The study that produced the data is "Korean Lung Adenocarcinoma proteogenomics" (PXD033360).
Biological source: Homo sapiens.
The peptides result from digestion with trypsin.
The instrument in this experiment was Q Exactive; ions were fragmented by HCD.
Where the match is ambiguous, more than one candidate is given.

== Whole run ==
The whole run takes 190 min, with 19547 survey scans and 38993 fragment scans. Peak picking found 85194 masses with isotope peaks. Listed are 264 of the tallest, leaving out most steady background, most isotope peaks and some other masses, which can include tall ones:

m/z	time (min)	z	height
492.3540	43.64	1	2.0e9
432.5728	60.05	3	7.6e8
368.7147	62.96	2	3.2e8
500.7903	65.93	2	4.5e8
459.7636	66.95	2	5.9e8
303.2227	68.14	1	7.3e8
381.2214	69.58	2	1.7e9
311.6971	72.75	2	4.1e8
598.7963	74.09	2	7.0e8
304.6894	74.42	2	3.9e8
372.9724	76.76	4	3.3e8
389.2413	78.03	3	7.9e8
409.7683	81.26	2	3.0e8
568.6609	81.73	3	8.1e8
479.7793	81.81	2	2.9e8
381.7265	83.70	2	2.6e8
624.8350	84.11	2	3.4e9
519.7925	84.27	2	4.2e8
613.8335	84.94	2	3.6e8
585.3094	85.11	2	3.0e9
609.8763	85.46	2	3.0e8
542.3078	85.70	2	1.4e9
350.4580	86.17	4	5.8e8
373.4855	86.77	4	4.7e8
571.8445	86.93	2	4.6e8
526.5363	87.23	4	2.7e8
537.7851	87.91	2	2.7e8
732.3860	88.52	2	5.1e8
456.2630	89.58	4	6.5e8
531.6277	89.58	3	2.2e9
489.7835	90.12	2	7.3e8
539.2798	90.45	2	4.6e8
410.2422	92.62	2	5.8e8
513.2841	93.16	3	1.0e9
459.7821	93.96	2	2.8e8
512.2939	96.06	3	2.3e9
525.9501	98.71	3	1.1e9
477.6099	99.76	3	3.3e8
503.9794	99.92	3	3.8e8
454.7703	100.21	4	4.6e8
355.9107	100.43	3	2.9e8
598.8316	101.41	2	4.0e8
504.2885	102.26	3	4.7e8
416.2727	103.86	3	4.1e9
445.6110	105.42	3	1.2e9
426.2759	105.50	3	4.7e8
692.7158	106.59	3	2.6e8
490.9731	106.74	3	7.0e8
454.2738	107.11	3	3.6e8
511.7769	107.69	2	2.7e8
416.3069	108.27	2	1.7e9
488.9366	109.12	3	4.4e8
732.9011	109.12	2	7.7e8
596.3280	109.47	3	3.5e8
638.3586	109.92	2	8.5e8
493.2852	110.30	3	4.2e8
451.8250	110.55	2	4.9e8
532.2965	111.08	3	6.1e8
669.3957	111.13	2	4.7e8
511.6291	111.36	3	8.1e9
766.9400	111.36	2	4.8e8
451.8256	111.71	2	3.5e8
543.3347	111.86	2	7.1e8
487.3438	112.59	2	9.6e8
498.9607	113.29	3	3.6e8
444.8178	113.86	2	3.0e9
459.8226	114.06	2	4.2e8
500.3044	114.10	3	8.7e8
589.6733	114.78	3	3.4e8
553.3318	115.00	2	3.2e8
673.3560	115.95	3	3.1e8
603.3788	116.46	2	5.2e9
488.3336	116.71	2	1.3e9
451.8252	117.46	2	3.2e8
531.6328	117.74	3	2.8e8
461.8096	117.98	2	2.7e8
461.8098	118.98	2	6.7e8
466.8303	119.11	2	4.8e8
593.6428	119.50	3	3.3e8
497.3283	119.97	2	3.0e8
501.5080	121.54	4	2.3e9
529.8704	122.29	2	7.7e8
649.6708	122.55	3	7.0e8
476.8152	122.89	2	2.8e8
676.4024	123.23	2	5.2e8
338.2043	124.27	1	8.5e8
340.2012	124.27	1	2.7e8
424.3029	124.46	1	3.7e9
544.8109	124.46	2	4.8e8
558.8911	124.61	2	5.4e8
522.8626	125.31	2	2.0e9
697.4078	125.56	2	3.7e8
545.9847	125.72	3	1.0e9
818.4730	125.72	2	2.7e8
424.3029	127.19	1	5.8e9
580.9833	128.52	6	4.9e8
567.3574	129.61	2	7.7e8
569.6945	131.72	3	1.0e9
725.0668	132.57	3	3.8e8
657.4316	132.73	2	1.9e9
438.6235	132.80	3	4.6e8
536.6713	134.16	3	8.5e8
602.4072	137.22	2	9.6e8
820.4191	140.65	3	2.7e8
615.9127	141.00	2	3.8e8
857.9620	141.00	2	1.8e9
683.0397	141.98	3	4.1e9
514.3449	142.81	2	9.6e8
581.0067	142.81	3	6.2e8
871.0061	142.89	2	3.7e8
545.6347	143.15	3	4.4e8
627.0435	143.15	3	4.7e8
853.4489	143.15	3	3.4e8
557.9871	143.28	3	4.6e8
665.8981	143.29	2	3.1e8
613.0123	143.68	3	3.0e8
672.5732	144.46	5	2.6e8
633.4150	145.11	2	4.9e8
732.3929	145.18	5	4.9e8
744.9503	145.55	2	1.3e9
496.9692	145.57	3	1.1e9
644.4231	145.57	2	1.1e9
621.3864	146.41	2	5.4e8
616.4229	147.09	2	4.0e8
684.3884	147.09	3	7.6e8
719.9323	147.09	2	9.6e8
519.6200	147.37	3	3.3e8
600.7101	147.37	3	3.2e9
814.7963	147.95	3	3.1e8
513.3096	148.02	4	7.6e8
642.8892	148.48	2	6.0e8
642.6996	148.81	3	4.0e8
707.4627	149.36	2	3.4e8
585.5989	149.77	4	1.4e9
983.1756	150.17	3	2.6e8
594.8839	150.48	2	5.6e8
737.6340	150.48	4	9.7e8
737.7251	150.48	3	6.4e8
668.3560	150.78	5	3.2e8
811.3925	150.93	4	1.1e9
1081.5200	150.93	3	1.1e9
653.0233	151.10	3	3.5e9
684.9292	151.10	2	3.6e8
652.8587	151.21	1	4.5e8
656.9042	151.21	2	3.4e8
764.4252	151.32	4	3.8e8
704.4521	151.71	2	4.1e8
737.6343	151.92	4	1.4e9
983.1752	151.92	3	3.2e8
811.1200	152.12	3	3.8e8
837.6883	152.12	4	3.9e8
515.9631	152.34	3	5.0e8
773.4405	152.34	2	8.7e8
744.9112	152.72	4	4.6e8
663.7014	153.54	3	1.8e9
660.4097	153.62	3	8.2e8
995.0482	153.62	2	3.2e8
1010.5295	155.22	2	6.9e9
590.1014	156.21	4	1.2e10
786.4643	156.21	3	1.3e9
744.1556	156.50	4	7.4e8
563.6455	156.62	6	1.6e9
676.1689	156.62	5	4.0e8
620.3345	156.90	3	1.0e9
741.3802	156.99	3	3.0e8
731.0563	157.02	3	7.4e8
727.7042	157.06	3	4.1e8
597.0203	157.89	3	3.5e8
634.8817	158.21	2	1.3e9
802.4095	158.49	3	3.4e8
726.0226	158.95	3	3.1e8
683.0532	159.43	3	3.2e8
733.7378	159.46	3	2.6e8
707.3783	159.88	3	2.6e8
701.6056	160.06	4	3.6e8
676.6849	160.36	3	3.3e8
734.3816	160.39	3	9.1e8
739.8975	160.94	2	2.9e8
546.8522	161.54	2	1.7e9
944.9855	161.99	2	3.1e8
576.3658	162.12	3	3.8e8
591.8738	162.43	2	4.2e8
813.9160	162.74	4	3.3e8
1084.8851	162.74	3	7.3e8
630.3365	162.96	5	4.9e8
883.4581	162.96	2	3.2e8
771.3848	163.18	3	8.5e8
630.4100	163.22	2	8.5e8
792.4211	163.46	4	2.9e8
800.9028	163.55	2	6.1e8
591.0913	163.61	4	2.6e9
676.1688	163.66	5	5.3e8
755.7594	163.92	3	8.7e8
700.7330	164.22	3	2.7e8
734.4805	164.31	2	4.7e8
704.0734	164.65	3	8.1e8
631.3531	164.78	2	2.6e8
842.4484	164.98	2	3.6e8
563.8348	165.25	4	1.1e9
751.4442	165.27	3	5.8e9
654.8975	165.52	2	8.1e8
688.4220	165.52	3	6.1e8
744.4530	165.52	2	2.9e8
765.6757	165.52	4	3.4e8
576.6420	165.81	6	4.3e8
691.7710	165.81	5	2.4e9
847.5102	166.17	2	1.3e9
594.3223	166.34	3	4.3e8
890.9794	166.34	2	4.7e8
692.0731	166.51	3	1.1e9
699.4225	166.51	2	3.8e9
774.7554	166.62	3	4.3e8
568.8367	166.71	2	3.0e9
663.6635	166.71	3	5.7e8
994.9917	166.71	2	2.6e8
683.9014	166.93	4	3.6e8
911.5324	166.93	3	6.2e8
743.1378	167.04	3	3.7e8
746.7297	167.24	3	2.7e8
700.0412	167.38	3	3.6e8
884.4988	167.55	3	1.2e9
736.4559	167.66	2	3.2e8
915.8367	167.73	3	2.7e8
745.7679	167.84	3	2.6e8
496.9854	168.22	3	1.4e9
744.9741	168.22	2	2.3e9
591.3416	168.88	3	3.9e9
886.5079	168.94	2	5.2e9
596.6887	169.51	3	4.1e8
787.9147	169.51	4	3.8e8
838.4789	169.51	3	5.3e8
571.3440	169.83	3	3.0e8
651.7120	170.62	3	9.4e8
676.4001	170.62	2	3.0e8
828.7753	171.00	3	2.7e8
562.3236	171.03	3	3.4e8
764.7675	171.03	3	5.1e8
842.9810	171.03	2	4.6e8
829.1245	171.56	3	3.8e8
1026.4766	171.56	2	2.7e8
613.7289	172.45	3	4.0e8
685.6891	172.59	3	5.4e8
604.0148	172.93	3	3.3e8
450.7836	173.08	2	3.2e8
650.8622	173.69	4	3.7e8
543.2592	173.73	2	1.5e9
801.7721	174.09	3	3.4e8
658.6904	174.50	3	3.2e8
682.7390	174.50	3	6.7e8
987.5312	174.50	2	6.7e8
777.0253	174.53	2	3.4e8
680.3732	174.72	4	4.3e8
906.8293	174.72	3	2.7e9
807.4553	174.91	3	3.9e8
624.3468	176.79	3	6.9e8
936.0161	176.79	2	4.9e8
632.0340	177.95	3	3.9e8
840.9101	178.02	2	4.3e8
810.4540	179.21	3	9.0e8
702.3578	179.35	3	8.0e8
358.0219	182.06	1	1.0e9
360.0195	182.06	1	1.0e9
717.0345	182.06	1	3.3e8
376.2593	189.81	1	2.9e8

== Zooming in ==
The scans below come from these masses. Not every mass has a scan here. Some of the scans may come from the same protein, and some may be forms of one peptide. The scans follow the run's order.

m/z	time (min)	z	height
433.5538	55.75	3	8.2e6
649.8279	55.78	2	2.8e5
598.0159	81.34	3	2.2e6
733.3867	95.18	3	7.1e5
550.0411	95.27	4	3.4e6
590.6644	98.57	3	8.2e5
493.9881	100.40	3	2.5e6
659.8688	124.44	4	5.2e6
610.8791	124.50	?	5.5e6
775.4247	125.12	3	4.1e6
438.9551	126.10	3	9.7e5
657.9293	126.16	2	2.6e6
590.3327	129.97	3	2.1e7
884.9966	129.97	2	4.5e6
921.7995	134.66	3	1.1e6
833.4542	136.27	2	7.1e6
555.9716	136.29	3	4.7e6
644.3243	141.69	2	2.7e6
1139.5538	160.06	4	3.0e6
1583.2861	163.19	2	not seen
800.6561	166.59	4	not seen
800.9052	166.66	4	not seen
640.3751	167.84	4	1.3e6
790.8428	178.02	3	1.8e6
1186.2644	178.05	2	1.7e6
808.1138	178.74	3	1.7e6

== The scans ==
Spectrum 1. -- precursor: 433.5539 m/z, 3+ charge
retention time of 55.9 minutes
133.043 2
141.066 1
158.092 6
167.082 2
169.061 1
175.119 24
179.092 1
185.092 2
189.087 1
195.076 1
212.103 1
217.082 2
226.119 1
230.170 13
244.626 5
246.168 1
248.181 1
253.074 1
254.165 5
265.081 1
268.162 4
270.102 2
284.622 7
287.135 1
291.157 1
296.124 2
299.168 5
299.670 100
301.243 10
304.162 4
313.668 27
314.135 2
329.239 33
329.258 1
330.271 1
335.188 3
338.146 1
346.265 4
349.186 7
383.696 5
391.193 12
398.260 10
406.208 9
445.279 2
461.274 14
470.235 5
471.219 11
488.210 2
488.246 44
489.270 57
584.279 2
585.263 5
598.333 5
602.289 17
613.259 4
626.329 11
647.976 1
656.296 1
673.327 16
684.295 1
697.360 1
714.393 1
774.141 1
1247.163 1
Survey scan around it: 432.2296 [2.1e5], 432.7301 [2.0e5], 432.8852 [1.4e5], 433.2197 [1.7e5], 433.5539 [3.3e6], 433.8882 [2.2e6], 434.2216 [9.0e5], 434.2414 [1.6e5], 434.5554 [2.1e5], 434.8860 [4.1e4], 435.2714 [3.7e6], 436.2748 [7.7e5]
First choice: (+229.16)-VC(+57.02)HANPSER (almost certain, 99%)
From: Coatomer subunit beta (COPB1, P53618)
Explained peaks: y1 at 175.119 | y2 at 304.162 | y3 at 391.193 | y4 at 488.246 | y4^2 at 244.626 | y5 at 602.289 | y6 at 673.327 | b1 at 329.239 | b2 at 489.270 | b3 at 626.329 | b3^2 at 313.668 | b4 at 697.360 | b4^2 at 349.186 | b5^2 at 406.208 | y1-NH3 at 158.092 | y2-NH3 at 287.135 | y4-H2O at 470.235 | y4-NH3 at 471.219 | y5-H2O at 584.279 | y5-NH3 at 585.263 | y6-NH3 at 656.296 | a1 at 301.243 | a2 at 461.274 | a3 at 598.333 | int(PS-H2O) at 167.082 | int(PS) at 185.092 | int(SE-CO) at 189.087 | int(NP) at 212.103 | int(SE) at 217.082 | int(PSE-H2O) at 296.124 | int(PSE) at 314.135 | imm C(cam) at 133.043 | whole tag at 230.170

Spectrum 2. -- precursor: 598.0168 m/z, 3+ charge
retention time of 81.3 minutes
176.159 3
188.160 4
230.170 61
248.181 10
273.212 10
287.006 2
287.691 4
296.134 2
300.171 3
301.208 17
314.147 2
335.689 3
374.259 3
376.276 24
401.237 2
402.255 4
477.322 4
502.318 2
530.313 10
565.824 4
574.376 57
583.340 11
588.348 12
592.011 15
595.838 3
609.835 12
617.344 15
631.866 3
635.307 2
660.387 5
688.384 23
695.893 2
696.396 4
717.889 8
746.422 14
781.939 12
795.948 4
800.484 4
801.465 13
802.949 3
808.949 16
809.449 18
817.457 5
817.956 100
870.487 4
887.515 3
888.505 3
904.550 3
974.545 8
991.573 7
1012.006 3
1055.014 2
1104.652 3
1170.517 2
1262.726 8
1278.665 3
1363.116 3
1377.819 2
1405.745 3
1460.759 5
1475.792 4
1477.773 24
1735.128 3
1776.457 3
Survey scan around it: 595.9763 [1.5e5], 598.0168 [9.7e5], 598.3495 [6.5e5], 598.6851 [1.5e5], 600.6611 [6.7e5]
First choice: (+229.16)-ATQSALSSSRPTK(+229.16) (almost certain, 99%)
From: Coatomer subunit beta (COPB1, P53618)
Explained peaks: y1 at 376.276 | y2 at 477.322 | y3 at 574.376 | y3^2 at 287.691 | y6 at 904.550 | y7 at 991.573 | y8 at 1104.652 | y9^2 at 588.348 | y10 at 1262.726 | y10^2 at 631.866 | y11^2 at 695.893 | y12^2 at 746.422 | b1 at 301.208 | b2 at 402.255 | b3 at 530.313 | b4 at 617.344 | b5 at 688.384 | b6 at 801.465 | b7 at 888.505 | b10^2 at 609.835 | y5-NH3 at 800.484 | y6-NH3 at 887.515 | y7-NH3 at 974.545 | b7-H2O at 870.487 | a1 at 273.212 | a2 at 374.259 | a3 at 502.318 | a5 at 660.387 | p-H2O^3 at 592.011 | whole tag at 230.170 | y11^2 13C at 696.396

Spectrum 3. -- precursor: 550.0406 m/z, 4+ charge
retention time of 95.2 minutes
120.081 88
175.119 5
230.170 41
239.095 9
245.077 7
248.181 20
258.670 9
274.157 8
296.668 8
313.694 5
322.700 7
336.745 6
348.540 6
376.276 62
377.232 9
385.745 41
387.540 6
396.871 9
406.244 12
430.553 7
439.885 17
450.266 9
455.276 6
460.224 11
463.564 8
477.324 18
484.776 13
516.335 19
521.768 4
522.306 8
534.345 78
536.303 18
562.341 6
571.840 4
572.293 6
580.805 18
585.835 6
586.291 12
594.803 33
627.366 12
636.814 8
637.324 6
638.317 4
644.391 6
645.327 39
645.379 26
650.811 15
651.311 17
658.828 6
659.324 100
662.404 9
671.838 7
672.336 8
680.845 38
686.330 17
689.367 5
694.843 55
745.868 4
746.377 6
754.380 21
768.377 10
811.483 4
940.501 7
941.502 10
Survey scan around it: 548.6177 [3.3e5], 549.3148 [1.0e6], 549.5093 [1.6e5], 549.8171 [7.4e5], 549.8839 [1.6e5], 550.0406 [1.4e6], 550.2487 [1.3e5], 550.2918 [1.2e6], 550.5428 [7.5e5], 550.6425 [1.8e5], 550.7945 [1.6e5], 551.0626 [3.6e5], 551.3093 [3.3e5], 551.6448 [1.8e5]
First choice: (+229.16)-RRLDEC(+57.02)EEAFQGTK(+229.16) (almost certain, 99%)
From: Proteasome activator complex subunit 3 (PSME3, P61289)
Explained peaks: y1 at 376.276 | y2 at 477.324 | y3 at 534.345 | y4 at 662.404 | b4^2 at 385.745 | b5^2 at 450.266 | b7^2 at 594.803 | b7^3 at 396.871 | b8^2 at 659.324 | b8^3 at 439.885 | b9^2 at 694.843 | b9^3 at 463.564 | b10^2 at 768.377 | y3-H2O at 516.335 | y3-H2O^2 at 258.670 | y4-H2O at 644.391 | y4-NH3 at 645.379 | y4-H2O^2 at 322.700 | b4-NH3^2 at 377.232 | b6-NH3^2 at 521.768 | b7-NH3^2 at 586.291 | b8-NH3^2 at 650.811 | b9-NH3^2 at 686.330 | int(DE) at 245.077 | imm F at 120.081 | whole tag at 230.170 | b8-NH3^2 13C at 651.311

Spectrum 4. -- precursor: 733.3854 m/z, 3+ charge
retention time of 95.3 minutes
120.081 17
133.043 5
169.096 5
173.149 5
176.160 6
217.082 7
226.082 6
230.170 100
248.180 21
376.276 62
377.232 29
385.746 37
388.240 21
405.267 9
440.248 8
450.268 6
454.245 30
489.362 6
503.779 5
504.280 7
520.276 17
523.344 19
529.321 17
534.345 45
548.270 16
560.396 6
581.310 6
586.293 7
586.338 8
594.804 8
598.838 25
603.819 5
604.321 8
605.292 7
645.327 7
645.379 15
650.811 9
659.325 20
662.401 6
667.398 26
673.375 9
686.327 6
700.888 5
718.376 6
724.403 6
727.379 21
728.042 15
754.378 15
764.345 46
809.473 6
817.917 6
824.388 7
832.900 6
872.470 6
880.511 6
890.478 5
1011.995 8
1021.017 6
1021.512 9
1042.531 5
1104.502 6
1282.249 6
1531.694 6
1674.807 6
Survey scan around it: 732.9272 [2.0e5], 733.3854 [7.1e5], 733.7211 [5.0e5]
First choice: (+229.16)-RRLDEC(+57.02)EEAFQGTK(+229.16) isolated at M+1 (almost certain, 99%)
From: Proteasome activator complex subunit 3 (PSME3, P61289)
Explained peaks: y1 at 376.276 | y3 at 534.345 | y4 at 662.401 | y5 at 809.473 | y6 at 880.511 | b4^2 at 385.746 | b5^2 at 450.268 | b7^2 at 594.804 | b8^2 at 659.325 | y4-NH3 at 645.379 | b4-NH3^2 at 377.232 | b6-NH3 at 1042.531 | b7-NH3^2 at 586.293 | b8-NH3^2 at 650.811 | b9-NH3^2 at 686.327 | p-NH3^3 at 727.379 | imm F at 120.081 | imm C(cam) at 133.043 | whole tag at 230.170

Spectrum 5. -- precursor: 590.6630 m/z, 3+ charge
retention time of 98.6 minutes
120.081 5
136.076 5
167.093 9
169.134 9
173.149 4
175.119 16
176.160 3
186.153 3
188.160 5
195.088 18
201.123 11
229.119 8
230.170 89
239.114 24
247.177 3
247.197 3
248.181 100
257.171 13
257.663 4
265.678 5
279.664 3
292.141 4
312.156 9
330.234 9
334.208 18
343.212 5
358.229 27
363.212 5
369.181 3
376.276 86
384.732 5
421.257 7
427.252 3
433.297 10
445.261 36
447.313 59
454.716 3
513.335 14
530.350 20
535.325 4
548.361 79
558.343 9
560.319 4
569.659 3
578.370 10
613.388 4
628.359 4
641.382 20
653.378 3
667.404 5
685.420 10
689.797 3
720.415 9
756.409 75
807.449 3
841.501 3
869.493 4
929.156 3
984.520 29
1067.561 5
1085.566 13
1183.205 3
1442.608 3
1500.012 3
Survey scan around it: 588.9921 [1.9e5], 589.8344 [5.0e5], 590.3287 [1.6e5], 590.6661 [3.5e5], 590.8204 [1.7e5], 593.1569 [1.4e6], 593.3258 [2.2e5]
First choice: (+229.16)-QSPVDIDTHTAK(+229.16) (almost certain, 99%)
From: Carbonic anhydrase 2 (CA2, P00918)
Explained peaks: y1 at 376.276 | y2 at 447.313 | y3 at 548.361 | y4 at 685.420 | y4^2 at 343.212 | b1 at 358.229 | b2 at 445.261 | b4 at 641.382 | b5 at 756.409 | b6 at 869.493 | b7 at 984.520 | b8 at 1085.566 | y3-H2O at 530.350 | y3-H2O^2 at 265.678 | y4-H2O at 667.404 | y4-H2O^2 at 334.208 | y5-H2O^2 at 384.732 | b2-H2O at 427.252 | b8-H2O at 1067.561 | a1 at 330.234 | a4 at 613.388 | a6 at 841.501 | int(DI-CO) at 201.123 | int(DI) at 229.119 | int(TH) at 239.114 | int(PVD) at 312.156 | whole tag at 230.170

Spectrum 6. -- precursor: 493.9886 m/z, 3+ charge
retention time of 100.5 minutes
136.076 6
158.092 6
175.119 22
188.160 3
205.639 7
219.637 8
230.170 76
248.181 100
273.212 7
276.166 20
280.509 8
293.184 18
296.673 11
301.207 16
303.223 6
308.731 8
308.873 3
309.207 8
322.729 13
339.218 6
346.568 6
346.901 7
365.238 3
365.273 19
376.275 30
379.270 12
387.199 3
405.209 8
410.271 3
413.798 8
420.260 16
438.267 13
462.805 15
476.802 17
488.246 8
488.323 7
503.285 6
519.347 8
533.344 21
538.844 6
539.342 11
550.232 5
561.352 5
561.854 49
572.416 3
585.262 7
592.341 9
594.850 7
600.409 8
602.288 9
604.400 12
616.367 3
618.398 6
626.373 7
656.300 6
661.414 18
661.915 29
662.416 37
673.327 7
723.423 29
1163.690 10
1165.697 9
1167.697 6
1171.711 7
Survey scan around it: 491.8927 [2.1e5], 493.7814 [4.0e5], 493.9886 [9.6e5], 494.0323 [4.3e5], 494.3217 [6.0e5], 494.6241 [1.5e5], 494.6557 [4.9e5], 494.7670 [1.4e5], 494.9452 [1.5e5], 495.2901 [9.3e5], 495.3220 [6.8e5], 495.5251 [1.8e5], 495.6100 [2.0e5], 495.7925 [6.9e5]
First choice: (+229.16)-GK(+229.16)LPSYK(+229.16) (highly likely, 90%)
From: Cleavage stimulation factor subunit 3 (CSTF3, Q12996)
Explained peaks: y1 at 376.275 | y2 at 539.342 | y3 at 626.373 | y4 at 723.423 | b2^2 at 322.729 | b3^2 at 379.270 | imm Y at 136.076 | whole tag at 230.170

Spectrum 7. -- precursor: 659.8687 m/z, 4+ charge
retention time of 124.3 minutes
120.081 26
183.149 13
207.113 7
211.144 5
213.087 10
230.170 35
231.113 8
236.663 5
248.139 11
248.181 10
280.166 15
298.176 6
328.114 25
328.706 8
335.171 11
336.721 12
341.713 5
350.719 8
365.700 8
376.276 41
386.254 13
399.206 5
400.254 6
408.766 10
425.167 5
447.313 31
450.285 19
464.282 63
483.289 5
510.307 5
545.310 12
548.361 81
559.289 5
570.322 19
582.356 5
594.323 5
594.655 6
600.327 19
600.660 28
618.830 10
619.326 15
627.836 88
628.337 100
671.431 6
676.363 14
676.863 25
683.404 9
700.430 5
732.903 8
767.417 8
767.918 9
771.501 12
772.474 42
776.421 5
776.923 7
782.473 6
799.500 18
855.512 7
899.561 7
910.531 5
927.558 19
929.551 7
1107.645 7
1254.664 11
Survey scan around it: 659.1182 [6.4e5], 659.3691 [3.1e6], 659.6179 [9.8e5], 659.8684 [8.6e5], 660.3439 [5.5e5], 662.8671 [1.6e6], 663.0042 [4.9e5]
First choice: (+229.16)-RNVTVQPDDPISFM(+15.99)QLTAK(+229.16) isolated at M+2 (highly likely, 90%)
From: Coatomer subunit beta (COPB1, P53618)
Explained peaks: y1 at 376.276 | y2 at 447.313 | y3 at 548.361 | b4 at 700.430 | b4^2 at 350.719 | b5 at 799.500 | b5^2 at 400.254 | b6 at 927.558 | b6^2 at 464.282 | b8^2 at 570.322 | b9 at 1254.664 | b9^2 at 627.836 | b10^2 at 676.363 | b11^2 at 732.903 | b12^2 at 776.421 | y5-NH3 at 772.474 | y5-H2O^2 at 386.254 | b2-NH3 at 483.289 | b3-NH3 at 582.356 | b4-NH3 at 683.404 | b4-H2O^2 at 341.713 | b5-NH3 at 782.473 | b6-NH3 at 910.531 | b9-H2O^2 at 618.830 | b9-NH3^2 at 619.326 | b12-H2O^2 at 767.417 | a5 at 771.501 | a6 at 899.561 | int(PI-CO) at 183.149 | int(PI) at 211.144 | int(PD) at 213.087 | int(PIS-H2O) at 280.166 | int(PIS) at 298.176 | int(PDD) at 328.114 | int(PDDP) at 425.167 | imm F at 120.081 | whole tag at 230.170 | b9^2 13C at 628.337 | b10^2 13C at 676.863 | b12-H2O^2 13C at 767.918 | b12^2 13C at 776.923

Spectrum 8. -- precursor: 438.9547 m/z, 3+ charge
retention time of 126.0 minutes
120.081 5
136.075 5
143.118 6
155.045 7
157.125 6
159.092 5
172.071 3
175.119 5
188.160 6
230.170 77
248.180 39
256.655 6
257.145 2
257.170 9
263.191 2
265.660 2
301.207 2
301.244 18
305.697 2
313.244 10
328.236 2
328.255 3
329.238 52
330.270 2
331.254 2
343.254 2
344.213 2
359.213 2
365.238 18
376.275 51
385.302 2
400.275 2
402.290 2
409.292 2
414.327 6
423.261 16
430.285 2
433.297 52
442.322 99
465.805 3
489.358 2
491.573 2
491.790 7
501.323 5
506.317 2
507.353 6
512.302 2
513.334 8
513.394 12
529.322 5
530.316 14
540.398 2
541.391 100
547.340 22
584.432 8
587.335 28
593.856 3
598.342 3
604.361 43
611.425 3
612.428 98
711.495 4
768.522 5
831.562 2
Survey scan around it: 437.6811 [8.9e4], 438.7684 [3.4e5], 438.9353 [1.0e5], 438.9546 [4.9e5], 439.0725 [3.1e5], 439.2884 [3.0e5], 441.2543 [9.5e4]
First choice: (+229.16)-VLVAVGNGK(+229.16) (almost certain, 99%)
From: Small ribosomal subunit protein uS5m (MRPS5, P82675)
Explained peaks: y1 at 376.275 | y2 at 433.297 | y3 at 547.340 | y4 at 604.361 | b1 at 329.238 | b2 at 442.322 | b3 at 541.391 | b4 at 612.428 | b5 at 711.495 | b6 at 768.522 | y3-NH3 at 530.316 | y3-NH3^2 at 265.660 | y4-NH3 at 587.335 | a1 at 301.244 | a2 at 414.327 | a3 at 513.394 | a4 at 584.432 | int(GN) at 172.071 | whole tag at 230.170

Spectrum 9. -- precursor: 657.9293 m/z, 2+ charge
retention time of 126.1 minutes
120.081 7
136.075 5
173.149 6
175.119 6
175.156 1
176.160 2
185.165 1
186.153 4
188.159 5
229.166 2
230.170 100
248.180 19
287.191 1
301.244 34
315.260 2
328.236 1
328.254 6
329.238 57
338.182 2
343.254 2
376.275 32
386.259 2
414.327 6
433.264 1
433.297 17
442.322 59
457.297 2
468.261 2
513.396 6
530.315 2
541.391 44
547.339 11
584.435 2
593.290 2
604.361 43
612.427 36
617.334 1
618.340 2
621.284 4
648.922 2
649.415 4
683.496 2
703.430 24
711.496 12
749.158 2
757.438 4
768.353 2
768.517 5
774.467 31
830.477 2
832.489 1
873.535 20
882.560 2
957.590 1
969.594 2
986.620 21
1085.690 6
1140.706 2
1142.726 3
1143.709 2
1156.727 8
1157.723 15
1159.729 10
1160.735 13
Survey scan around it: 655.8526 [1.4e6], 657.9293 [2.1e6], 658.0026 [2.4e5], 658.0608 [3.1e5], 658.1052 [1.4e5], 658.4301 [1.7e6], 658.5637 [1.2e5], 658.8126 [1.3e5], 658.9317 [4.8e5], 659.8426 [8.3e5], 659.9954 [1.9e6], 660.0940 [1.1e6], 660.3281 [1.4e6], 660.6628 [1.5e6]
The same neutral mass as scan 8, in a different charge state and at about the same time. Shared peaks include that scan's b3, b4, b5, b6, y1, y2, y3 and y4.
First choice: (+229.16)-VLVAVGNGK(+229.16) (almost certain, 99%)
From: Small ribosomal subunit protein uS5m (MRPS5, P82675)
Explained peaks: y1 at 376.275 | y2 at 433.297 | y3 at 547.339 | y4 at 604.361 | y5 at 703.430 | y6 at 774.467 | y7 at 873.535 | y8 at 986.620 | b1 at 329.238 | b2 at 442.322 | b3 at 541.391 | b4 at 612.427 | b5 at 711.496 | b6 at 768.517 | b7 at 882.560 | y3-NH3 at 530.315 | y6-NH3 at 757.438 | y8-NH3 at 969.594 | a1 at 301.244 | a2 at 414.327 | a3 at 513.396 | a4 at 584.435 | a5 at 683.496 | p-H2O^2 at 648.922 | p-NH3^2 at 649.415 | whole tag at 230.170

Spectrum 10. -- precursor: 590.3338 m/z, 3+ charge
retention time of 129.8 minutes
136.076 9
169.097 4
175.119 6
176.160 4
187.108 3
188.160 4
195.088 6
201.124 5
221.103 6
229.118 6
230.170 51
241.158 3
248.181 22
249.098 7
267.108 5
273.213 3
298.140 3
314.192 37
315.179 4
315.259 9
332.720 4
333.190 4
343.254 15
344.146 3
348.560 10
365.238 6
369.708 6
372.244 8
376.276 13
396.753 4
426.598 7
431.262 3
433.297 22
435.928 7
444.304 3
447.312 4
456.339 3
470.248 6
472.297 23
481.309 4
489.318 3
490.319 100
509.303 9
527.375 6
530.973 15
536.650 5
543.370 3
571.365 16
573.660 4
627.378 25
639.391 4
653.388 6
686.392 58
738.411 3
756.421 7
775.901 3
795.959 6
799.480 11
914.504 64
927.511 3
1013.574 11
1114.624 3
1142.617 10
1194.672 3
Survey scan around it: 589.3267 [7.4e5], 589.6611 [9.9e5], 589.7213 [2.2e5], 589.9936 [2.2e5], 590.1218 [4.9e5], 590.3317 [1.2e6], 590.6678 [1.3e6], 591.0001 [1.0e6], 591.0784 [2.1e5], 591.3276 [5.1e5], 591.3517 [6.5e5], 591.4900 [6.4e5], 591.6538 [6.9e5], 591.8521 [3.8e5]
First choice: (+229.16)-IEVDIDVEHGGK(+229.16) (almost certain, 99%)
From: Sequestosome-1 (SQSTM1, Q13501)
Explained peaks: y1 at 376.276 | y2 at 433.297 | y3 at 490.319 | y4 at 627.378 | y4^2 at 314.192 | y5 at 756.421 | b1 at 343.254 | b2 at 472.297 | b3 at 571.365 | b4 at 686.392 | b5 at 799.480 | b6 at 914.504 | b7 at 1013.574 | b8 at 1142.617 | y5-H2O at 738.411 | y5-H2O^2 at 369.708 | a1 at 315.259 | a2 at 444.304 | a3 at 543.370 | a8 at 1114.624 | int(HG) at 195.088 | int(EV-CO) at 201.124 | int(EV) at 229.118 | int(EH-H2O) at 249.098 | int(EH) at 267.108 | int(EVD) at 344.146 | whole tag at 230.170

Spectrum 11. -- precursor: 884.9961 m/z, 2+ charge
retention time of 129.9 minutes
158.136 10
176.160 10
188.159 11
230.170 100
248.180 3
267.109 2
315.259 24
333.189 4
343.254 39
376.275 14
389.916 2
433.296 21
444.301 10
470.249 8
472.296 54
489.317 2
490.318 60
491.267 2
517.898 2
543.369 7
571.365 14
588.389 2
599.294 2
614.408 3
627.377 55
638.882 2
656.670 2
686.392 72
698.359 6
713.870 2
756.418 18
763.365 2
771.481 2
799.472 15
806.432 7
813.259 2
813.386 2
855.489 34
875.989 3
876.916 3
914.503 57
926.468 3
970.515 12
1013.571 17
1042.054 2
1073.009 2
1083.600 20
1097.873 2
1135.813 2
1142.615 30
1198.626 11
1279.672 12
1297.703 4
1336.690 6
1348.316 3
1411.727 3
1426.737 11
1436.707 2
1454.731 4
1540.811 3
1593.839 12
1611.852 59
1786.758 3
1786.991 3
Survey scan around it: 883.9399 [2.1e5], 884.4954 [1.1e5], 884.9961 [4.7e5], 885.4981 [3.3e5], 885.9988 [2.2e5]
Same neutral mass as scan 10, at another charge and at about the same time. The peaks in common include that scan's b6, b7, b8, y1, y2, y3, y4 and y5.
First choice: (+229.16)-IEVDIDVEHGGK(+229.16) (almost certain, 99%)
From: Sequestosome-1 (SQSTM1, Q13501)
Explained peaks: y1 at 376.275 | y2 at 433.296 | y3 at 490.318 | y4 at 627.377 | y5 at 756.418 | y6 at 855.489 | y7 at 970.515 | y8 at 1083.600 | y9 at 1198.626 | y10 at 1297.703 | y11 at 1426.737 | y11^2 at 713.870 | b1 at 343.254 | b2 at 472.296 | b3 at 571.365 | b4 at 686.392 | b5 at 799.472 | b6 at 914.503 | b7 at 1013.571 | b8 at 1142.615 | b9 at 1279.672 | b10 at 1336.690 | a1 at 315.259 | a2 at 444.301 | a3 at 543.369 | a5 at 771.481 | p-H2O^2 at 875.989 | int(EH) at 267.109 | whole tag at 230.170

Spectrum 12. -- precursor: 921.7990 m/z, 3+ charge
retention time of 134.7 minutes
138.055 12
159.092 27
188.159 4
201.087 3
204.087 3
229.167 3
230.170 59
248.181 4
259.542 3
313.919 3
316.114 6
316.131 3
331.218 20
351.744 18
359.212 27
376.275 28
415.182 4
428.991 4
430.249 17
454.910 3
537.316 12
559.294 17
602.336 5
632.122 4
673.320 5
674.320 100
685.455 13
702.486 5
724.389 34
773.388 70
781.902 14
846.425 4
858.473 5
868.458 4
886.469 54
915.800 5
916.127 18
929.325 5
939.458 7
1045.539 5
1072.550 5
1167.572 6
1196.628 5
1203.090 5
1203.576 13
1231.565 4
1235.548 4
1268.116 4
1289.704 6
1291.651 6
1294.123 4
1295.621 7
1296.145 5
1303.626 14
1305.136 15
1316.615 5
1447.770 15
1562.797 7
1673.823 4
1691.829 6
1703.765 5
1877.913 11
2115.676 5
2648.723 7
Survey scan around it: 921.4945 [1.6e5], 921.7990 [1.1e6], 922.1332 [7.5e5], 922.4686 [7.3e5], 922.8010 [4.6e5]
First choice: (+229.16)-EAEDVIWEDSASENQEGLRK(+229.16) (almost certain, 99%)
From: Ribonuclease H2 subunit A (RNASEH2A, O75792)
Explained peaks: y1 at 376.275 | y4 at 702.486 | y4^2 at 351.744 | y7^2 at 537.316 | y9 at 1289.704 | y11 at 1447.770 | y11^2 at 724.389 | y12 at 1562.797 | y12^2 at 781.902 | y13 at 1691.829 | y13^2 at 846.425 | y14 at 1877.913 | y14^2 at 939.458 | y16^2 at 1045.539 | y18^2 at 1167.572 | y19^2 at 1203.090 | b1 at 359.212 | b2 at 430.249 | b3 at 559.294 | b4 at 674.320 | b5 at 773.388 | b6 at 886.469 | b7 at 1072.550 | b9 at 1316.615 | y4-NH3 at 685.455 | y13-H2O at 1673.823 | b6-H2O at 868.458 | a1 at 331.218 | a6 at 858.473 | p-H2O^3 at 915.800 | p-NH3^3 at 916.127 | int(AE) at 201.087 | int(AED) at 316.114 | int(WE) at 316.131 | int(AEDV) at 415.182 | imm W at 159.092 | whole tag at 230.170

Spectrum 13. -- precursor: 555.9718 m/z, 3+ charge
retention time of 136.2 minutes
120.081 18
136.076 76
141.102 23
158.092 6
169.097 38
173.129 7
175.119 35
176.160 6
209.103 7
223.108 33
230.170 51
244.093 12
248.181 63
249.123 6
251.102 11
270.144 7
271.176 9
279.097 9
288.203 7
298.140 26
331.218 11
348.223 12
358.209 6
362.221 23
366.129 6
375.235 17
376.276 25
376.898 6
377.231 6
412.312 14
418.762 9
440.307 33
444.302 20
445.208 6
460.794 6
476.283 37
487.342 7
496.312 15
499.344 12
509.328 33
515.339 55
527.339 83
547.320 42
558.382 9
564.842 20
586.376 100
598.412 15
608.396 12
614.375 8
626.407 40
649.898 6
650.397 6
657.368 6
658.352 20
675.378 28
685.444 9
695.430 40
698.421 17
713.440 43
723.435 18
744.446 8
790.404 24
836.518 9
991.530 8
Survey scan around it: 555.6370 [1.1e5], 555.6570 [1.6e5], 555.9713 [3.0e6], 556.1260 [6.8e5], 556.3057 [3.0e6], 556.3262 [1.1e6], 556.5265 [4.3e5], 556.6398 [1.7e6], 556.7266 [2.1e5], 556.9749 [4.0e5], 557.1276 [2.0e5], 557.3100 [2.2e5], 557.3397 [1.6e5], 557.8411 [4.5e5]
First choice: (+229.16)-PLSVSYDQATSLR (almost certain, 99%)
From: Carbonic anhydrase 2 (CA2, P00918)
Explained peaks: y1 at 175.119 | y2 at 288.203 | y3 at 375.235 | y4 at 476.283 | y5 at 547.320 | y6 at 675.378 | y7 at 790.404 | b2 at 440.307 | b3 at 527.339 | b4 at 626.407 | b5 at 713.440 | b7 at 991.530 | y1-NH3 at 158.092 | y2-NH3 at 271.176 | y3-NH3 at 358.209 | y6-H2O at 657.368 | y6-NH3 at 658.352 | b3-H2O at 509.328 | b4-H2O at 608.396 | b5-H2O at 695.430 | a2 at 412.312 | a3 at 499.344 | a4 at 598.412 | a5 at 685.444 | int(SY-CO) at 223.108 | int(DQ) at 244.093 | int(SY) at 251.102 | int(YD) at 279.097 | int(SYD) at 366.129 | imm Y at 136.076 | whole tag at 230.170

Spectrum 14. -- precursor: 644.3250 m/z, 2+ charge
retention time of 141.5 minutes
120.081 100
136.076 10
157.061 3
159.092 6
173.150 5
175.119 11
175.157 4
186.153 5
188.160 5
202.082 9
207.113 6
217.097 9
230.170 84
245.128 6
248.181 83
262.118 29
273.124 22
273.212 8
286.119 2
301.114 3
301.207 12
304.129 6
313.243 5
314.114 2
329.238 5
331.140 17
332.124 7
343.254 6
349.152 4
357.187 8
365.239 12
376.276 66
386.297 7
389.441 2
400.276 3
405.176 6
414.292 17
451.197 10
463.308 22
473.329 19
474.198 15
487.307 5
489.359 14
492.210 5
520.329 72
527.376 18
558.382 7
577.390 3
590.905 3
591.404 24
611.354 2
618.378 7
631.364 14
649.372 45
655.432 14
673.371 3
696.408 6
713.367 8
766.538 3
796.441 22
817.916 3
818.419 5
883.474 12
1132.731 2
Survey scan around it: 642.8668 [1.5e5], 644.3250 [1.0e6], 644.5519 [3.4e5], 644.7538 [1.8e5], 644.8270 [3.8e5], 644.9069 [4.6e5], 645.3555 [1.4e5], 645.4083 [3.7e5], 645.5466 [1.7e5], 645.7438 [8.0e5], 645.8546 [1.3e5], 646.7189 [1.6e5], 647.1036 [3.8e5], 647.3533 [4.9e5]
First choice: (+42.01)-TFNSFEGSK(+229.16) (almost certain, 99%)
From: E3 ubiquitin-protein ligase XIAP (XIAP, P98170)
Explained peaks: y1 at 376.276 | y2 at 463.308 | y3 at 520.329 | y4 at 649.372 | y5 at 796.441 | y6 at 883.474 | b3 at 405.176 | b4 at 492.210 | y4-H2O at 631.364 | b2-H2O at 273.124 | b4-H2O at 474.198 | int(NS) at 202.082 | int(FN) at 262.118 | int(FNS-H2O) at 331.140 | int(FNS) at 349.152 | imm F at 120.081 | whole tag at 230.170

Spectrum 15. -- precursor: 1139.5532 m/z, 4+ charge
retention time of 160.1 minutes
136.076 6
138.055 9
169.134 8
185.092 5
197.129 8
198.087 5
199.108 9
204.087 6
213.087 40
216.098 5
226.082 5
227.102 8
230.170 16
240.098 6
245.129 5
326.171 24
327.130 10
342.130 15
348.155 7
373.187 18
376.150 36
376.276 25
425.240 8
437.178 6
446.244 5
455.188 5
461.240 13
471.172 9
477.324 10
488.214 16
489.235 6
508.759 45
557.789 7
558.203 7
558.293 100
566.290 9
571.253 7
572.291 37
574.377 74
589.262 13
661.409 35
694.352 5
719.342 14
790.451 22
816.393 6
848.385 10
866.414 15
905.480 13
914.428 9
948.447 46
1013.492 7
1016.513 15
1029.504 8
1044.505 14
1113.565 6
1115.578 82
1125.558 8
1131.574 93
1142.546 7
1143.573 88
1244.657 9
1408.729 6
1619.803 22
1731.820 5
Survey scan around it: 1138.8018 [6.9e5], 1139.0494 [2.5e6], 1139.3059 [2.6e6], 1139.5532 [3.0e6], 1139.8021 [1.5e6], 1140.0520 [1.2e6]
First choice: (+229.16)-SESGEEM(+15.99)LVPFQDTPVEVEQNTELPDYLPEDESPTK(+229.16) isolated at M+2 (more likely than not, 80%)
From: Armadillo repeat-containing protein 1 (ARMC1, Q9NVT9), if the peptide is right
Explained peaks: y1 at 376.276 | y2 at 477.324 | y3 at 574.377 | y4 at 661.409 | y5 at 790.451 | y6 at 905.480 | y8 at 1131.574 | y8^2 at 566.290 | y9 at 1244.657 | y12 at 1619.803 | b2 at 446.244 | b5 at 719.342 | b6 at 848.385 | y7-H2O at 1016.513 | y7-H2O^2 at 508.759 | y8-H2O at 1113.565 | b4-H2O at 572.291 | b8-CH4SO at 1044.505 | b9-CH4SO at 1143.573 | b14-CH4SO at 1731.820 | int(PVE) at 326.171 | int(PED) at 342.130 | int(PFQ) at 373.187 | int(PDY) at 376.150 | int(PVEV) at 425.240 | int(PEDE) at 471.172 | int(PFQD) at 488.214 | int(EM(+15.99)LV) at 489.235 | int(PEDES) at 558.203 | int(PFQDT) at 589.262 | imm Y at 136.076 | whole tag at 230.170

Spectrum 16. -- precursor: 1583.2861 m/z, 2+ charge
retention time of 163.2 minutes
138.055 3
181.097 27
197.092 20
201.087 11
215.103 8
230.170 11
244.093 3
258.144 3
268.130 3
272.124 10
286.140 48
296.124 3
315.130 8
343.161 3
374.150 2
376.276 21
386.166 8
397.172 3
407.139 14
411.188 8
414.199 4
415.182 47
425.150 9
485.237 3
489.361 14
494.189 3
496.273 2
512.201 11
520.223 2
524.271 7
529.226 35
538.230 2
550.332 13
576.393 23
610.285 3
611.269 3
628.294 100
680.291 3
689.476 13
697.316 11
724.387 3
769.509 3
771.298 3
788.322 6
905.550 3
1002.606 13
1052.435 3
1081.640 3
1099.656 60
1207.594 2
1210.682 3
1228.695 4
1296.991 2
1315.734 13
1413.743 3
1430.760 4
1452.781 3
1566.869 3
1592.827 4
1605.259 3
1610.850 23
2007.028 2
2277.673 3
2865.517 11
First choice: (+42.01)-TAAENVC(+57.02)YTLINVPM(+15.99)DSEPPSEISLK(+229.16) (almost certain, 99%)
From: Coatomer subunit beta (COPB1, P53618)
Explained peaks: y1 at 376.276 | y2 at 489.361 | y3 at 576.393 | y4 at 689.476 | y6 at 905.550 | y7 at 1002.606 | y8 at 1099.656 | y9 at 1228.695 | y10 at 1315.734 | y11 at 1430.760 | b2 at 215.103 | b3 at 286.140 | b4 at 415.182 | b5 at 529.226 | b6 at 628.294 | b7 at 788.322 | b9 at 1052.435 | y8-H2O at 1081.640 | y9-H2O at 1210.682 | y11-NH3 at 1413.743 | y13-CH4SO at 1610.850 | b2-H2O at 197.092 | b3-H2O at 268.130 | b4-H2O at 397.172 | b5-NH3 at 512.201 | b6-H2O at 610.285 | b6-NH3 at 611.269 | b7-NH3 at 771.298 | a3 at 258.144 | int(AE) at 201.087 | int(EN) at 244.093 | int(AAE) at 272.124 | int(AEN) at 315.130 | int(ENV) at 343.161 | int(NVC(+57.02)) at 374.150 | int(AAEN) at 386.166 | int(C(+57.02)YT-H2O) at 407.139 | int(SEPP) at 411.188 | int(AENV) at 414.199 | int(C(+57.02)YT) at 425.150 | int(PPSEI) at 524.271 | int(C(+57.02)YTL) at 538.230 | whole tag at 230.170

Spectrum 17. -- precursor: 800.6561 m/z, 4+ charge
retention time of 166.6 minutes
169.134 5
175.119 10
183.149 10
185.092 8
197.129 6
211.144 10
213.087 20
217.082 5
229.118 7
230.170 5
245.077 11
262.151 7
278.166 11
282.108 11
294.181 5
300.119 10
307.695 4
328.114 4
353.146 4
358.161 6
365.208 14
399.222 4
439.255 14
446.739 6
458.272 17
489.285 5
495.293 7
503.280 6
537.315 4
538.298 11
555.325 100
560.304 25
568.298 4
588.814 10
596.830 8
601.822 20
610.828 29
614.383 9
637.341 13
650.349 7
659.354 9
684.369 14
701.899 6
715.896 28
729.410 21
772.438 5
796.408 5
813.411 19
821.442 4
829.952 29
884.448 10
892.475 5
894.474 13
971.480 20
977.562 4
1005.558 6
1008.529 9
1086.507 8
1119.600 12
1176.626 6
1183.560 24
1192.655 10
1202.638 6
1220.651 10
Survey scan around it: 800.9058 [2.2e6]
First choice: (+229.16)-RLDDYLNTPLLDEIDPDSAEEPPVSR isolated at M+1 (almost certain, 99%)
From: Chloride intracellular channel protein 2 (CLIC2, O15247)
Explained peaks: y1 at 175.119 | y2 at 262.151 | y4 at 458.272 | y5 at 555.325 | y5^2 at 278.166 | y6 at 684.369 | y7 at 813.411 | y8 at 884.448 | y9 at 971.480 | y10 at 1086.507 | y11 at 1183.560 | b3 at 614.383 | b3^2 at 307.695 | b4 at 729.410 | b4^2 at 365.208 | b5 at 892.475 | b5^2 at 446.739 | b6 at 1005.558 | b6^2 at 503.280 | b7 at 1119.600 | b7^2 at 560.304 | b8 at 1220.651 | b8^2 at 610.828 | b9^2 at 659.354 | b10^2 at 715.896 | b11^2 at 772.438 | b12^2 at 829.952 | b13^2 at 894.474 | b15^2 at 1008.529 | y5-H2O at 537.315 | y5-NH3 at 538.298 | b8-H2O at 1202.638 | b8-H2O^2 at 601.822 | b9-H2O^2 at 650.349 | b12-NH3^2 at 821.442 | a6 at 977.562 | a8 at 1192.655 | int(PV-CO) at 169.134 | int(PL-CO) at 183.149 | int(DP-CO) at 185.092 | int(PV) at 197.129 | int(PL) at 211.144 | int(DP) at 213.087 | int(DE-CO) at 217.082 | int(LD) at 229.118 | int(DE) at 245.077 | int(PDS-H2O) at 282.108 | int(PPV) at 294.181 | int(PDS) at 300.119 | int(DPD) at 328.114 | int(LDE) at 358.161 | int(PLLD) at 439.255 | int(PLLDE) at 568.298 | whole tag at 230.170

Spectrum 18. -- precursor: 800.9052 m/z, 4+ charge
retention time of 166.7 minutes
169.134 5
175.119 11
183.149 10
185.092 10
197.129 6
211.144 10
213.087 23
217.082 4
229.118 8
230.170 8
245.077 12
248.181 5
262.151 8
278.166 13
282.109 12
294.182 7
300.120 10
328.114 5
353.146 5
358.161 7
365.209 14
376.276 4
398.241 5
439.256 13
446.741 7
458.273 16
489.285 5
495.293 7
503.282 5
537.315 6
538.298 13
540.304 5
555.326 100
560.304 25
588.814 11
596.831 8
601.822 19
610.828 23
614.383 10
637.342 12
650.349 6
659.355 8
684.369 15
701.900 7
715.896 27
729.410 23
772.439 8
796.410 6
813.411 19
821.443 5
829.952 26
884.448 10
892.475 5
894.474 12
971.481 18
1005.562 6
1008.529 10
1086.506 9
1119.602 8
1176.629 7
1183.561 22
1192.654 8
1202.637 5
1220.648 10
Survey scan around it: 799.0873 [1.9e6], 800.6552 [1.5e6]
First choice: (+229.16)-RLDDYLNTPLLDEIDPDSAEEPPVSR isolated at M+2 (almost certain, 99%)
From: Chloride intracellular channel protein 2 (CLIC2, O15247)
Explained peaks: y1 at 175.119 | y2 at 262.151 | y4 at 458.273 | y5 at 555.326 | y5^2 at 278.166 | y6 at 684.369 | y7 at 813.411 | y8 at 884.448 | y9 at 971.481 | y10 at 1086.506 | y11 at 1183.561 | b3 at 614.383 | b4 at 729.410 | b4^2 at 365.209 | b5 at 892.475 | b5^2 at 446.741 | b6 at 1005.562 | b6^2 at 503.282 | b7 at 1119.602 | b7^2 at 560.304 | b8 at 1220.648 | b8^2 at 610.828 | b9^2 at 659.355 | b10^2 at 715.896 | b11^2 at 772.439 | b12^2 at 829.952 | b13^2 at 894.474 | b15^2 at 1008.529 | y5-H2O at 537.315 | y5-NH3 at 538.298 | b8-H2O at 1202.637 | b8-H2O^2 at 601.822 | b9-H2O^2 at 650.349 | b12-NH3^2 at 821.443 | a8 at 1192.654 | int(PV-CO) at 169.134 | int(PL-CO) at 183.149 | int(DP-CO) at 185.092 | int(PV) at 197.129 | int(PL) at 211.144 | int(DP) at 213.087 | int(DE-CO) at 217.082 | int(LD) at 229.118 | int(DE) at 245.077 | int(PDS-H2O) at 282.109 | int(PPV) at 294.182 | int(PDS) at 300.120 | int(DPD) at 328.114 | int(LDE) at 358.161 | int(PLLD) at 439.256 | whole tag at 230.170

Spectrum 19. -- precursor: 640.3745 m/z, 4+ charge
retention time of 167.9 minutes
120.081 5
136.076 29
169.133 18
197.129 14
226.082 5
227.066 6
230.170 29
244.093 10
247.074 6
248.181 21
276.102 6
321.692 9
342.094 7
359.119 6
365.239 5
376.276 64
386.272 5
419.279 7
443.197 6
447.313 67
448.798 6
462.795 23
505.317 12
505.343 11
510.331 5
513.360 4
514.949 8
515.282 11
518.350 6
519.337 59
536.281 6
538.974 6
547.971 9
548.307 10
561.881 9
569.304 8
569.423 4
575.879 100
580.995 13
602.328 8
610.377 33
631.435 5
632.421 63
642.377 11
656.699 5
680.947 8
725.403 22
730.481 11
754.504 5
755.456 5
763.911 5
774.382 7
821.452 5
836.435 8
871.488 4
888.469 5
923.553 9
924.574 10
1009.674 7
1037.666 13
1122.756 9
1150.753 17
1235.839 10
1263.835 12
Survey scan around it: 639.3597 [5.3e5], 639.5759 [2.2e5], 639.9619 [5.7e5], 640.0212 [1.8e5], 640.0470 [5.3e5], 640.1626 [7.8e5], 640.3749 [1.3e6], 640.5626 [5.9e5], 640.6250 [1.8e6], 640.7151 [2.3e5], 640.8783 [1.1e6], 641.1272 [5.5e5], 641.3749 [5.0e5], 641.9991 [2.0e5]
First choice: (+229.16)-RPILQSLLLPVMDQDYAK(+229.16) (almost certain, 99%)
From: ER membrane protein complex subunit 1 (EMC1, Q8N766)
Explained peaks: y1 at 376.276 | y2 at 447.313 | y3 at 610.377 | y4 at 725.403 | b1 at 386.272 | b5^2 at 419.279 | b6 at 924.574 | b6^2 at 462.795 | b7 at 1037.666 | b7^2 at 519.337 | b8 at 1150.753 | b8^2 at 575.879 | b9 at 1263.835 | b9^2 at 632.421 | b10^2 at 680.947 | b11^2 at 730.481 | y5-NH3 at 836.435 | b7-H2O^2 at 510.331 | a7 at 1009.674 | a8 at 1122.756 | a9 at 1235.839 | int(PV-CO) at 169.133 | int(PV) at 197.129 | int(DQ) at 244.093 | int(MD) at 247.074 | int(DQD) at 359.119 | int(PVMD) at 443.197 | imm Y at 136.076 | whole tag at 230.170

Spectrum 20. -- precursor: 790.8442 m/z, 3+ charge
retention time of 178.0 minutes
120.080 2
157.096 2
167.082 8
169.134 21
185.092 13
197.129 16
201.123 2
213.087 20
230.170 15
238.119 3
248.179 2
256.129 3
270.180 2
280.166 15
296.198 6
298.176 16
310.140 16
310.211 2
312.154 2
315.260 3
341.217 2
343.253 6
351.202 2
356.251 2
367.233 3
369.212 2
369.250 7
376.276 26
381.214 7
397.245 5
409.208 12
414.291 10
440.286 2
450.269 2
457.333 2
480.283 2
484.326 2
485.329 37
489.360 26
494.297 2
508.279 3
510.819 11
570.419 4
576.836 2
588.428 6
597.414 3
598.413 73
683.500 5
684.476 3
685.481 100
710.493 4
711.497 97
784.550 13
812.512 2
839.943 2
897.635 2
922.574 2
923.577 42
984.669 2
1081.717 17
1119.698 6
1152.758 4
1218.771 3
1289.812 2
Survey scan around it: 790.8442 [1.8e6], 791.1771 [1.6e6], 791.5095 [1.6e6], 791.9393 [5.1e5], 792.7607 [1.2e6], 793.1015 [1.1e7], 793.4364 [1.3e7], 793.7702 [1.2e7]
First choice: (+229.16)-LAAIIPDPVVAPSIVPVLK(+229.16) (almost certain, 99%)
From: Cleavage stimulation factor subunit 3 (CSTF3, Q12996)
Explained peaks: y1 at 376.276 | y2 at 489.360 | y3 at 588.428 | y4 at 685.481 | y5 at 784.550 | y6 at 897.635 | y7 at 984.669 | y8 at 1081.717 | y9 at 1152.758 | b1 at 343.253 | b2 at 414.291 | b3 at 485.329 | b4 at 598.413 | b5 at 711.497 | b7 at 923.577 | b9 at 1119.698 | b10 at 1218.771 | b11 at 1289.812 | y3-H2O at 570.419 | y7-NH3^2 at 484.326 | a1 at 315.260 | a3 at 457.333 | a5 at 683.500 | int(PS-CO) at 157.096 | int(PS-H2O) at 167.082 | int(PV-CO) at 169.134 | int(PS) at 185.092 | int(PV) at 197.129 | int(SI) at 201.123 | int(PD) at 213.087 | int(APS-H2O) at 238.119 | int(APS) at 256.129 | int(VVA) at 270.180 | int(PSI-H2O) at 280.166 | int(PVV) at 296.198 | int(PSI) at 298.176 | int(PDP) at 310.140 | int(IVP) at 310.211 | int(DPV) at 312.154 | int(PVVA) at 367.233 | int(APSI) at 369.212 | int(AAII) at 369.250 | int(PSIV) at 397.245 | int(PDPV) at 409.208 | int(PSIVP) at 494.297 | int(PDPVV) at 508.279 | whole tag at 230.170

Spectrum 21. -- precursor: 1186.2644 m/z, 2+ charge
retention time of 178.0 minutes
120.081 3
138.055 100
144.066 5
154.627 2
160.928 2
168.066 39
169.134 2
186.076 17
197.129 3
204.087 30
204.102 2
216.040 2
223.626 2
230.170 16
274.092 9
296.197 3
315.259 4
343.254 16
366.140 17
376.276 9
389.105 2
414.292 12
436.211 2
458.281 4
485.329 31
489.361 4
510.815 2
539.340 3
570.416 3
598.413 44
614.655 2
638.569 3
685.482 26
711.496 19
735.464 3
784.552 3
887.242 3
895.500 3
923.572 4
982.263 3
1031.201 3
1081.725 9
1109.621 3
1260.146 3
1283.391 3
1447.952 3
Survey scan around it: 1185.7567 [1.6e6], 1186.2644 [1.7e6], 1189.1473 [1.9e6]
First choice: (+229.16)-LAAIIPDPVVAPSIVPVLK(+229.16) isolated at M+1 (almost certain, 99%)
From: Cleavage stimulation factor subunit 3 (CSTF3, Q12996)
Explained peaks: y1 at 376.276 | y2 at 489.361 | y4 at 685.482 | y5 at 784.552 | y8 at 1081.725 | y12 at 1447.952 | b1 at 343.254 | b2 at 414.292 | b3 at 485.329 | b4 at 598.413 | b5 at 711.496 | b7 at 923.572 | y3-H2O at 570.416 | a1 at 315.259 | int(PVV) at 296.197 | whole tag at 230.170

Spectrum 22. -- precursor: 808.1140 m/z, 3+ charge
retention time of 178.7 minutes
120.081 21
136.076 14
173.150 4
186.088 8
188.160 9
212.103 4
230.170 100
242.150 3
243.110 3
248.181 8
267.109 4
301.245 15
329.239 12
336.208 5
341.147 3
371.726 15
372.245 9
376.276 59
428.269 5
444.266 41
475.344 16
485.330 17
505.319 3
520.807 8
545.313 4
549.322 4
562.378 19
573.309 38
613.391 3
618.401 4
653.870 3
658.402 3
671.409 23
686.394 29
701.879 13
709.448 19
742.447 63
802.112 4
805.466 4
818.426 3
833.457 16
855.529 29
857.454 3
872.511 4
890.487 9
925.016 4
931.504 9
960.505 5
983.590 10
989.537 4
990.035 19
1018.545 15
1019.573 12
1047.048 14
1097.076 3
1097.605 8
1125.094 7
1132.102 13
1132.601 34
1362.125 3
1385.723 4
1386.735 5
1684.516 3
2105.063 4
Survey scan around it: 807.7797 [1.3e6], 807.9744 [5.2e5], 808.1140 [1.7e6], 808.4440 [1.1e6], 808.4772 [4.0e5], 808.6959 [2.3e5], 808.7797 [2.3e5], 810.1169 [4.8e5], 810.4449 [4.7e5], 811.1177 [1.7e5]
First choice: (+229.16)-VDEIFGQLRDFYFSVK(+229.16) isolated at M+1 (almost certain, 99%)
From: H/ACA ribonucleoprotein complex subunit 1 (GAR1, Q9NY12)
Explained peaks: y1 at 376.276 | y2 at 475.344 | y3 at 562.378 | y4 at 709.448 | y5 at 872.511 | y6 at 1019.573 | y13^2 at 925.016 | y14^2 at 989.537 | y15^2 at 1047.048 | b1 at 329.239 | b2 at 444.266 | b3 at 573.309 | b4 at 686.394 | b5 at 833.457 | b6 at 890.487 | b7 at 1018.545 | b10^2 at 701.879 | b10-NH3 at 1385.723 | a1 at 301.245 | a3 at 545.313 | a4 at 658.402 | a5 at 805.466 | p-NH3^3 at 802.112 | int(GQ) at 186.088 | int(QL) at 242.150 | imm F at 120.081 | imm Y at 136.076 | whole tag at 230.170 | y14^2 13C at 990.035 | b10-NH3 13C at 1386.735

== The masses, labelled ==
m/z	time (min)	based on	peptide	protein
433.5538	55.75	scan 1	(+229.16)-VC(+57.02)HANPSER	COPB1
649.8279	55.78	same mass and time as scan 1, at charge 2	(+229.16)-VC(+57.02)HANPSER	COPB1
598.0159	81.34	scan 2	(+229.16)-ATQSALSSSRPTK(+229.16)	COPB1
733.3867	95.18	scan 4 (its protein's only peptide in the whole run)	(+229.16)-RRLDEC(+57.02)EEAFQGTK(+229.16) isolated at M+1	PSME3 (rests on one peptide)
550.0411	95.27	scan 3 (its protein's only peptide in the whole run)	(+229.16)-RRLDEC(+57.02)EEAFQGTK(+229.16)	PSME3 (rests on one peptide)
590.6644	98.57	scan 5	(+229.16)-QSPVDIDTHTAK(+229.16)	CA2
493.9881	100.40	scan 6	(+229.16)-GK(+229.16)LPSYK(+229.16)	CSTF3
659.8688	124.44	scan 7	(+229.16)-RNVTVQPDDPISFM(+15.99)QLTAK(+229.16) isolated at M+2	COPB1
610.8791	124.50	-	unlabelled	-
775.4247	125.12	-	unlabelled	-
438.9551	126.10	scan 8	(+229.16)-VLVAVGNGK(+229.16)	MRPS5
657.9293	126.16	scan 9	(+229.16)-VLVAVGNGK(+229.16)	MRPS5
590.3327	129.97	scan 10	(+229.16)-IEVDIDVEHGGK(+229.16)	SQSTM1
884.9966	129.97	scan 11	(+229.16)-IEVDIDVEHGGK(+229.16)	SQSTM1
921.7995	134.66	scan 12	(+229.16)-EAEDVIWEDSASENQEGLRK(+229.16)	RNASEH2A
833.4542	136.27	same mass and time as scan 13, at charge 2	(+229.16)-PLSVSYDQATSLR	CA2
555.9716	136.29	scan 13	(+229.16)-PLSVSYDQATSLR	CA2
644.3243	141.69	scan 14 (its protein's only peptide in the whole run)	(+42.01)-TFNSFEGSK(+229.16)	XIAP (rests on one peptide)
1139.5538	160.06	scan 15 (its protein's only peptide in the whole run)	(+229.16)-SESGEEM(+15.99)LVPFQDTPVEVEQNTELPDYLPEDESPTK(+229.16) isolated at M+2 (uncertain)	ARMC1, if the peptide is right (rests on one peptide)
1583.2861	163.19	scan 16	(+42.01)-TAAENVC(+57.02)YTLINVPM(+15.99)DSEPPSEISLK(+229.16)	COPB1
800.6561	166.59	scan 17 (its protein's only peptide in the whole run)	(+229.16)-RLDDYLNTPLLDEIDPDSAEEPPVSR isolated at M+1	CLIC2 (rests on one peptide)
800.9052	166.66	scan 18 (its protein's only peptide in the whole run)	(+229.16)-RLDDYLNTPLLDEIDPDSAEEPPVSR isolated at M+2	CLIC2 (rests on one peptide)
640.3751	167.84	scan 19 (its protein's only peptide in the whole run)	(+229.16)-RPILQSLLLPVMDQDYAK(+229.16)	EMC1 (rests on one peptide)
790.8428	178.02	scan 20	(+229.16)-LAAIIPDPVVAPSIVPVLK(+229.16)	CSTF3
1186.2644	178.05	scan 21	(+229.16)-LAAIIPDPVVAPSIVPVLK(+229.16) isolated at M+1	CSTF3
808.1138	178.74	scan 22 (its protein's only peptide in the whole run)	(+229.16)-VDEIFGQLRDFYFSVK(+229.16) isolated at M+1	GAR1 (rests on one peptide)

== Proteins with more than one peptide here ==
- Scans 1, 2, 7 and 16: 4 peptides of Coatomer subunit beta (COPB1, P53618). These scans cover residues 2-27, 234-242, 522-534 and 661-679 of its 953 residues.
- Scans 5 and 13: 2 peptides of Carbonic anhydrase 2 (CA2, P00918). These scans cover residues 28-39 and 46-58 of its 260 residues.
- Scans 6, 20 and 21: 2 peptides of Cleavage stimulation factor subunit 3 (CSTF3, Q12996). These scans cover residues 113-119 and 554-572 of its 717 residues.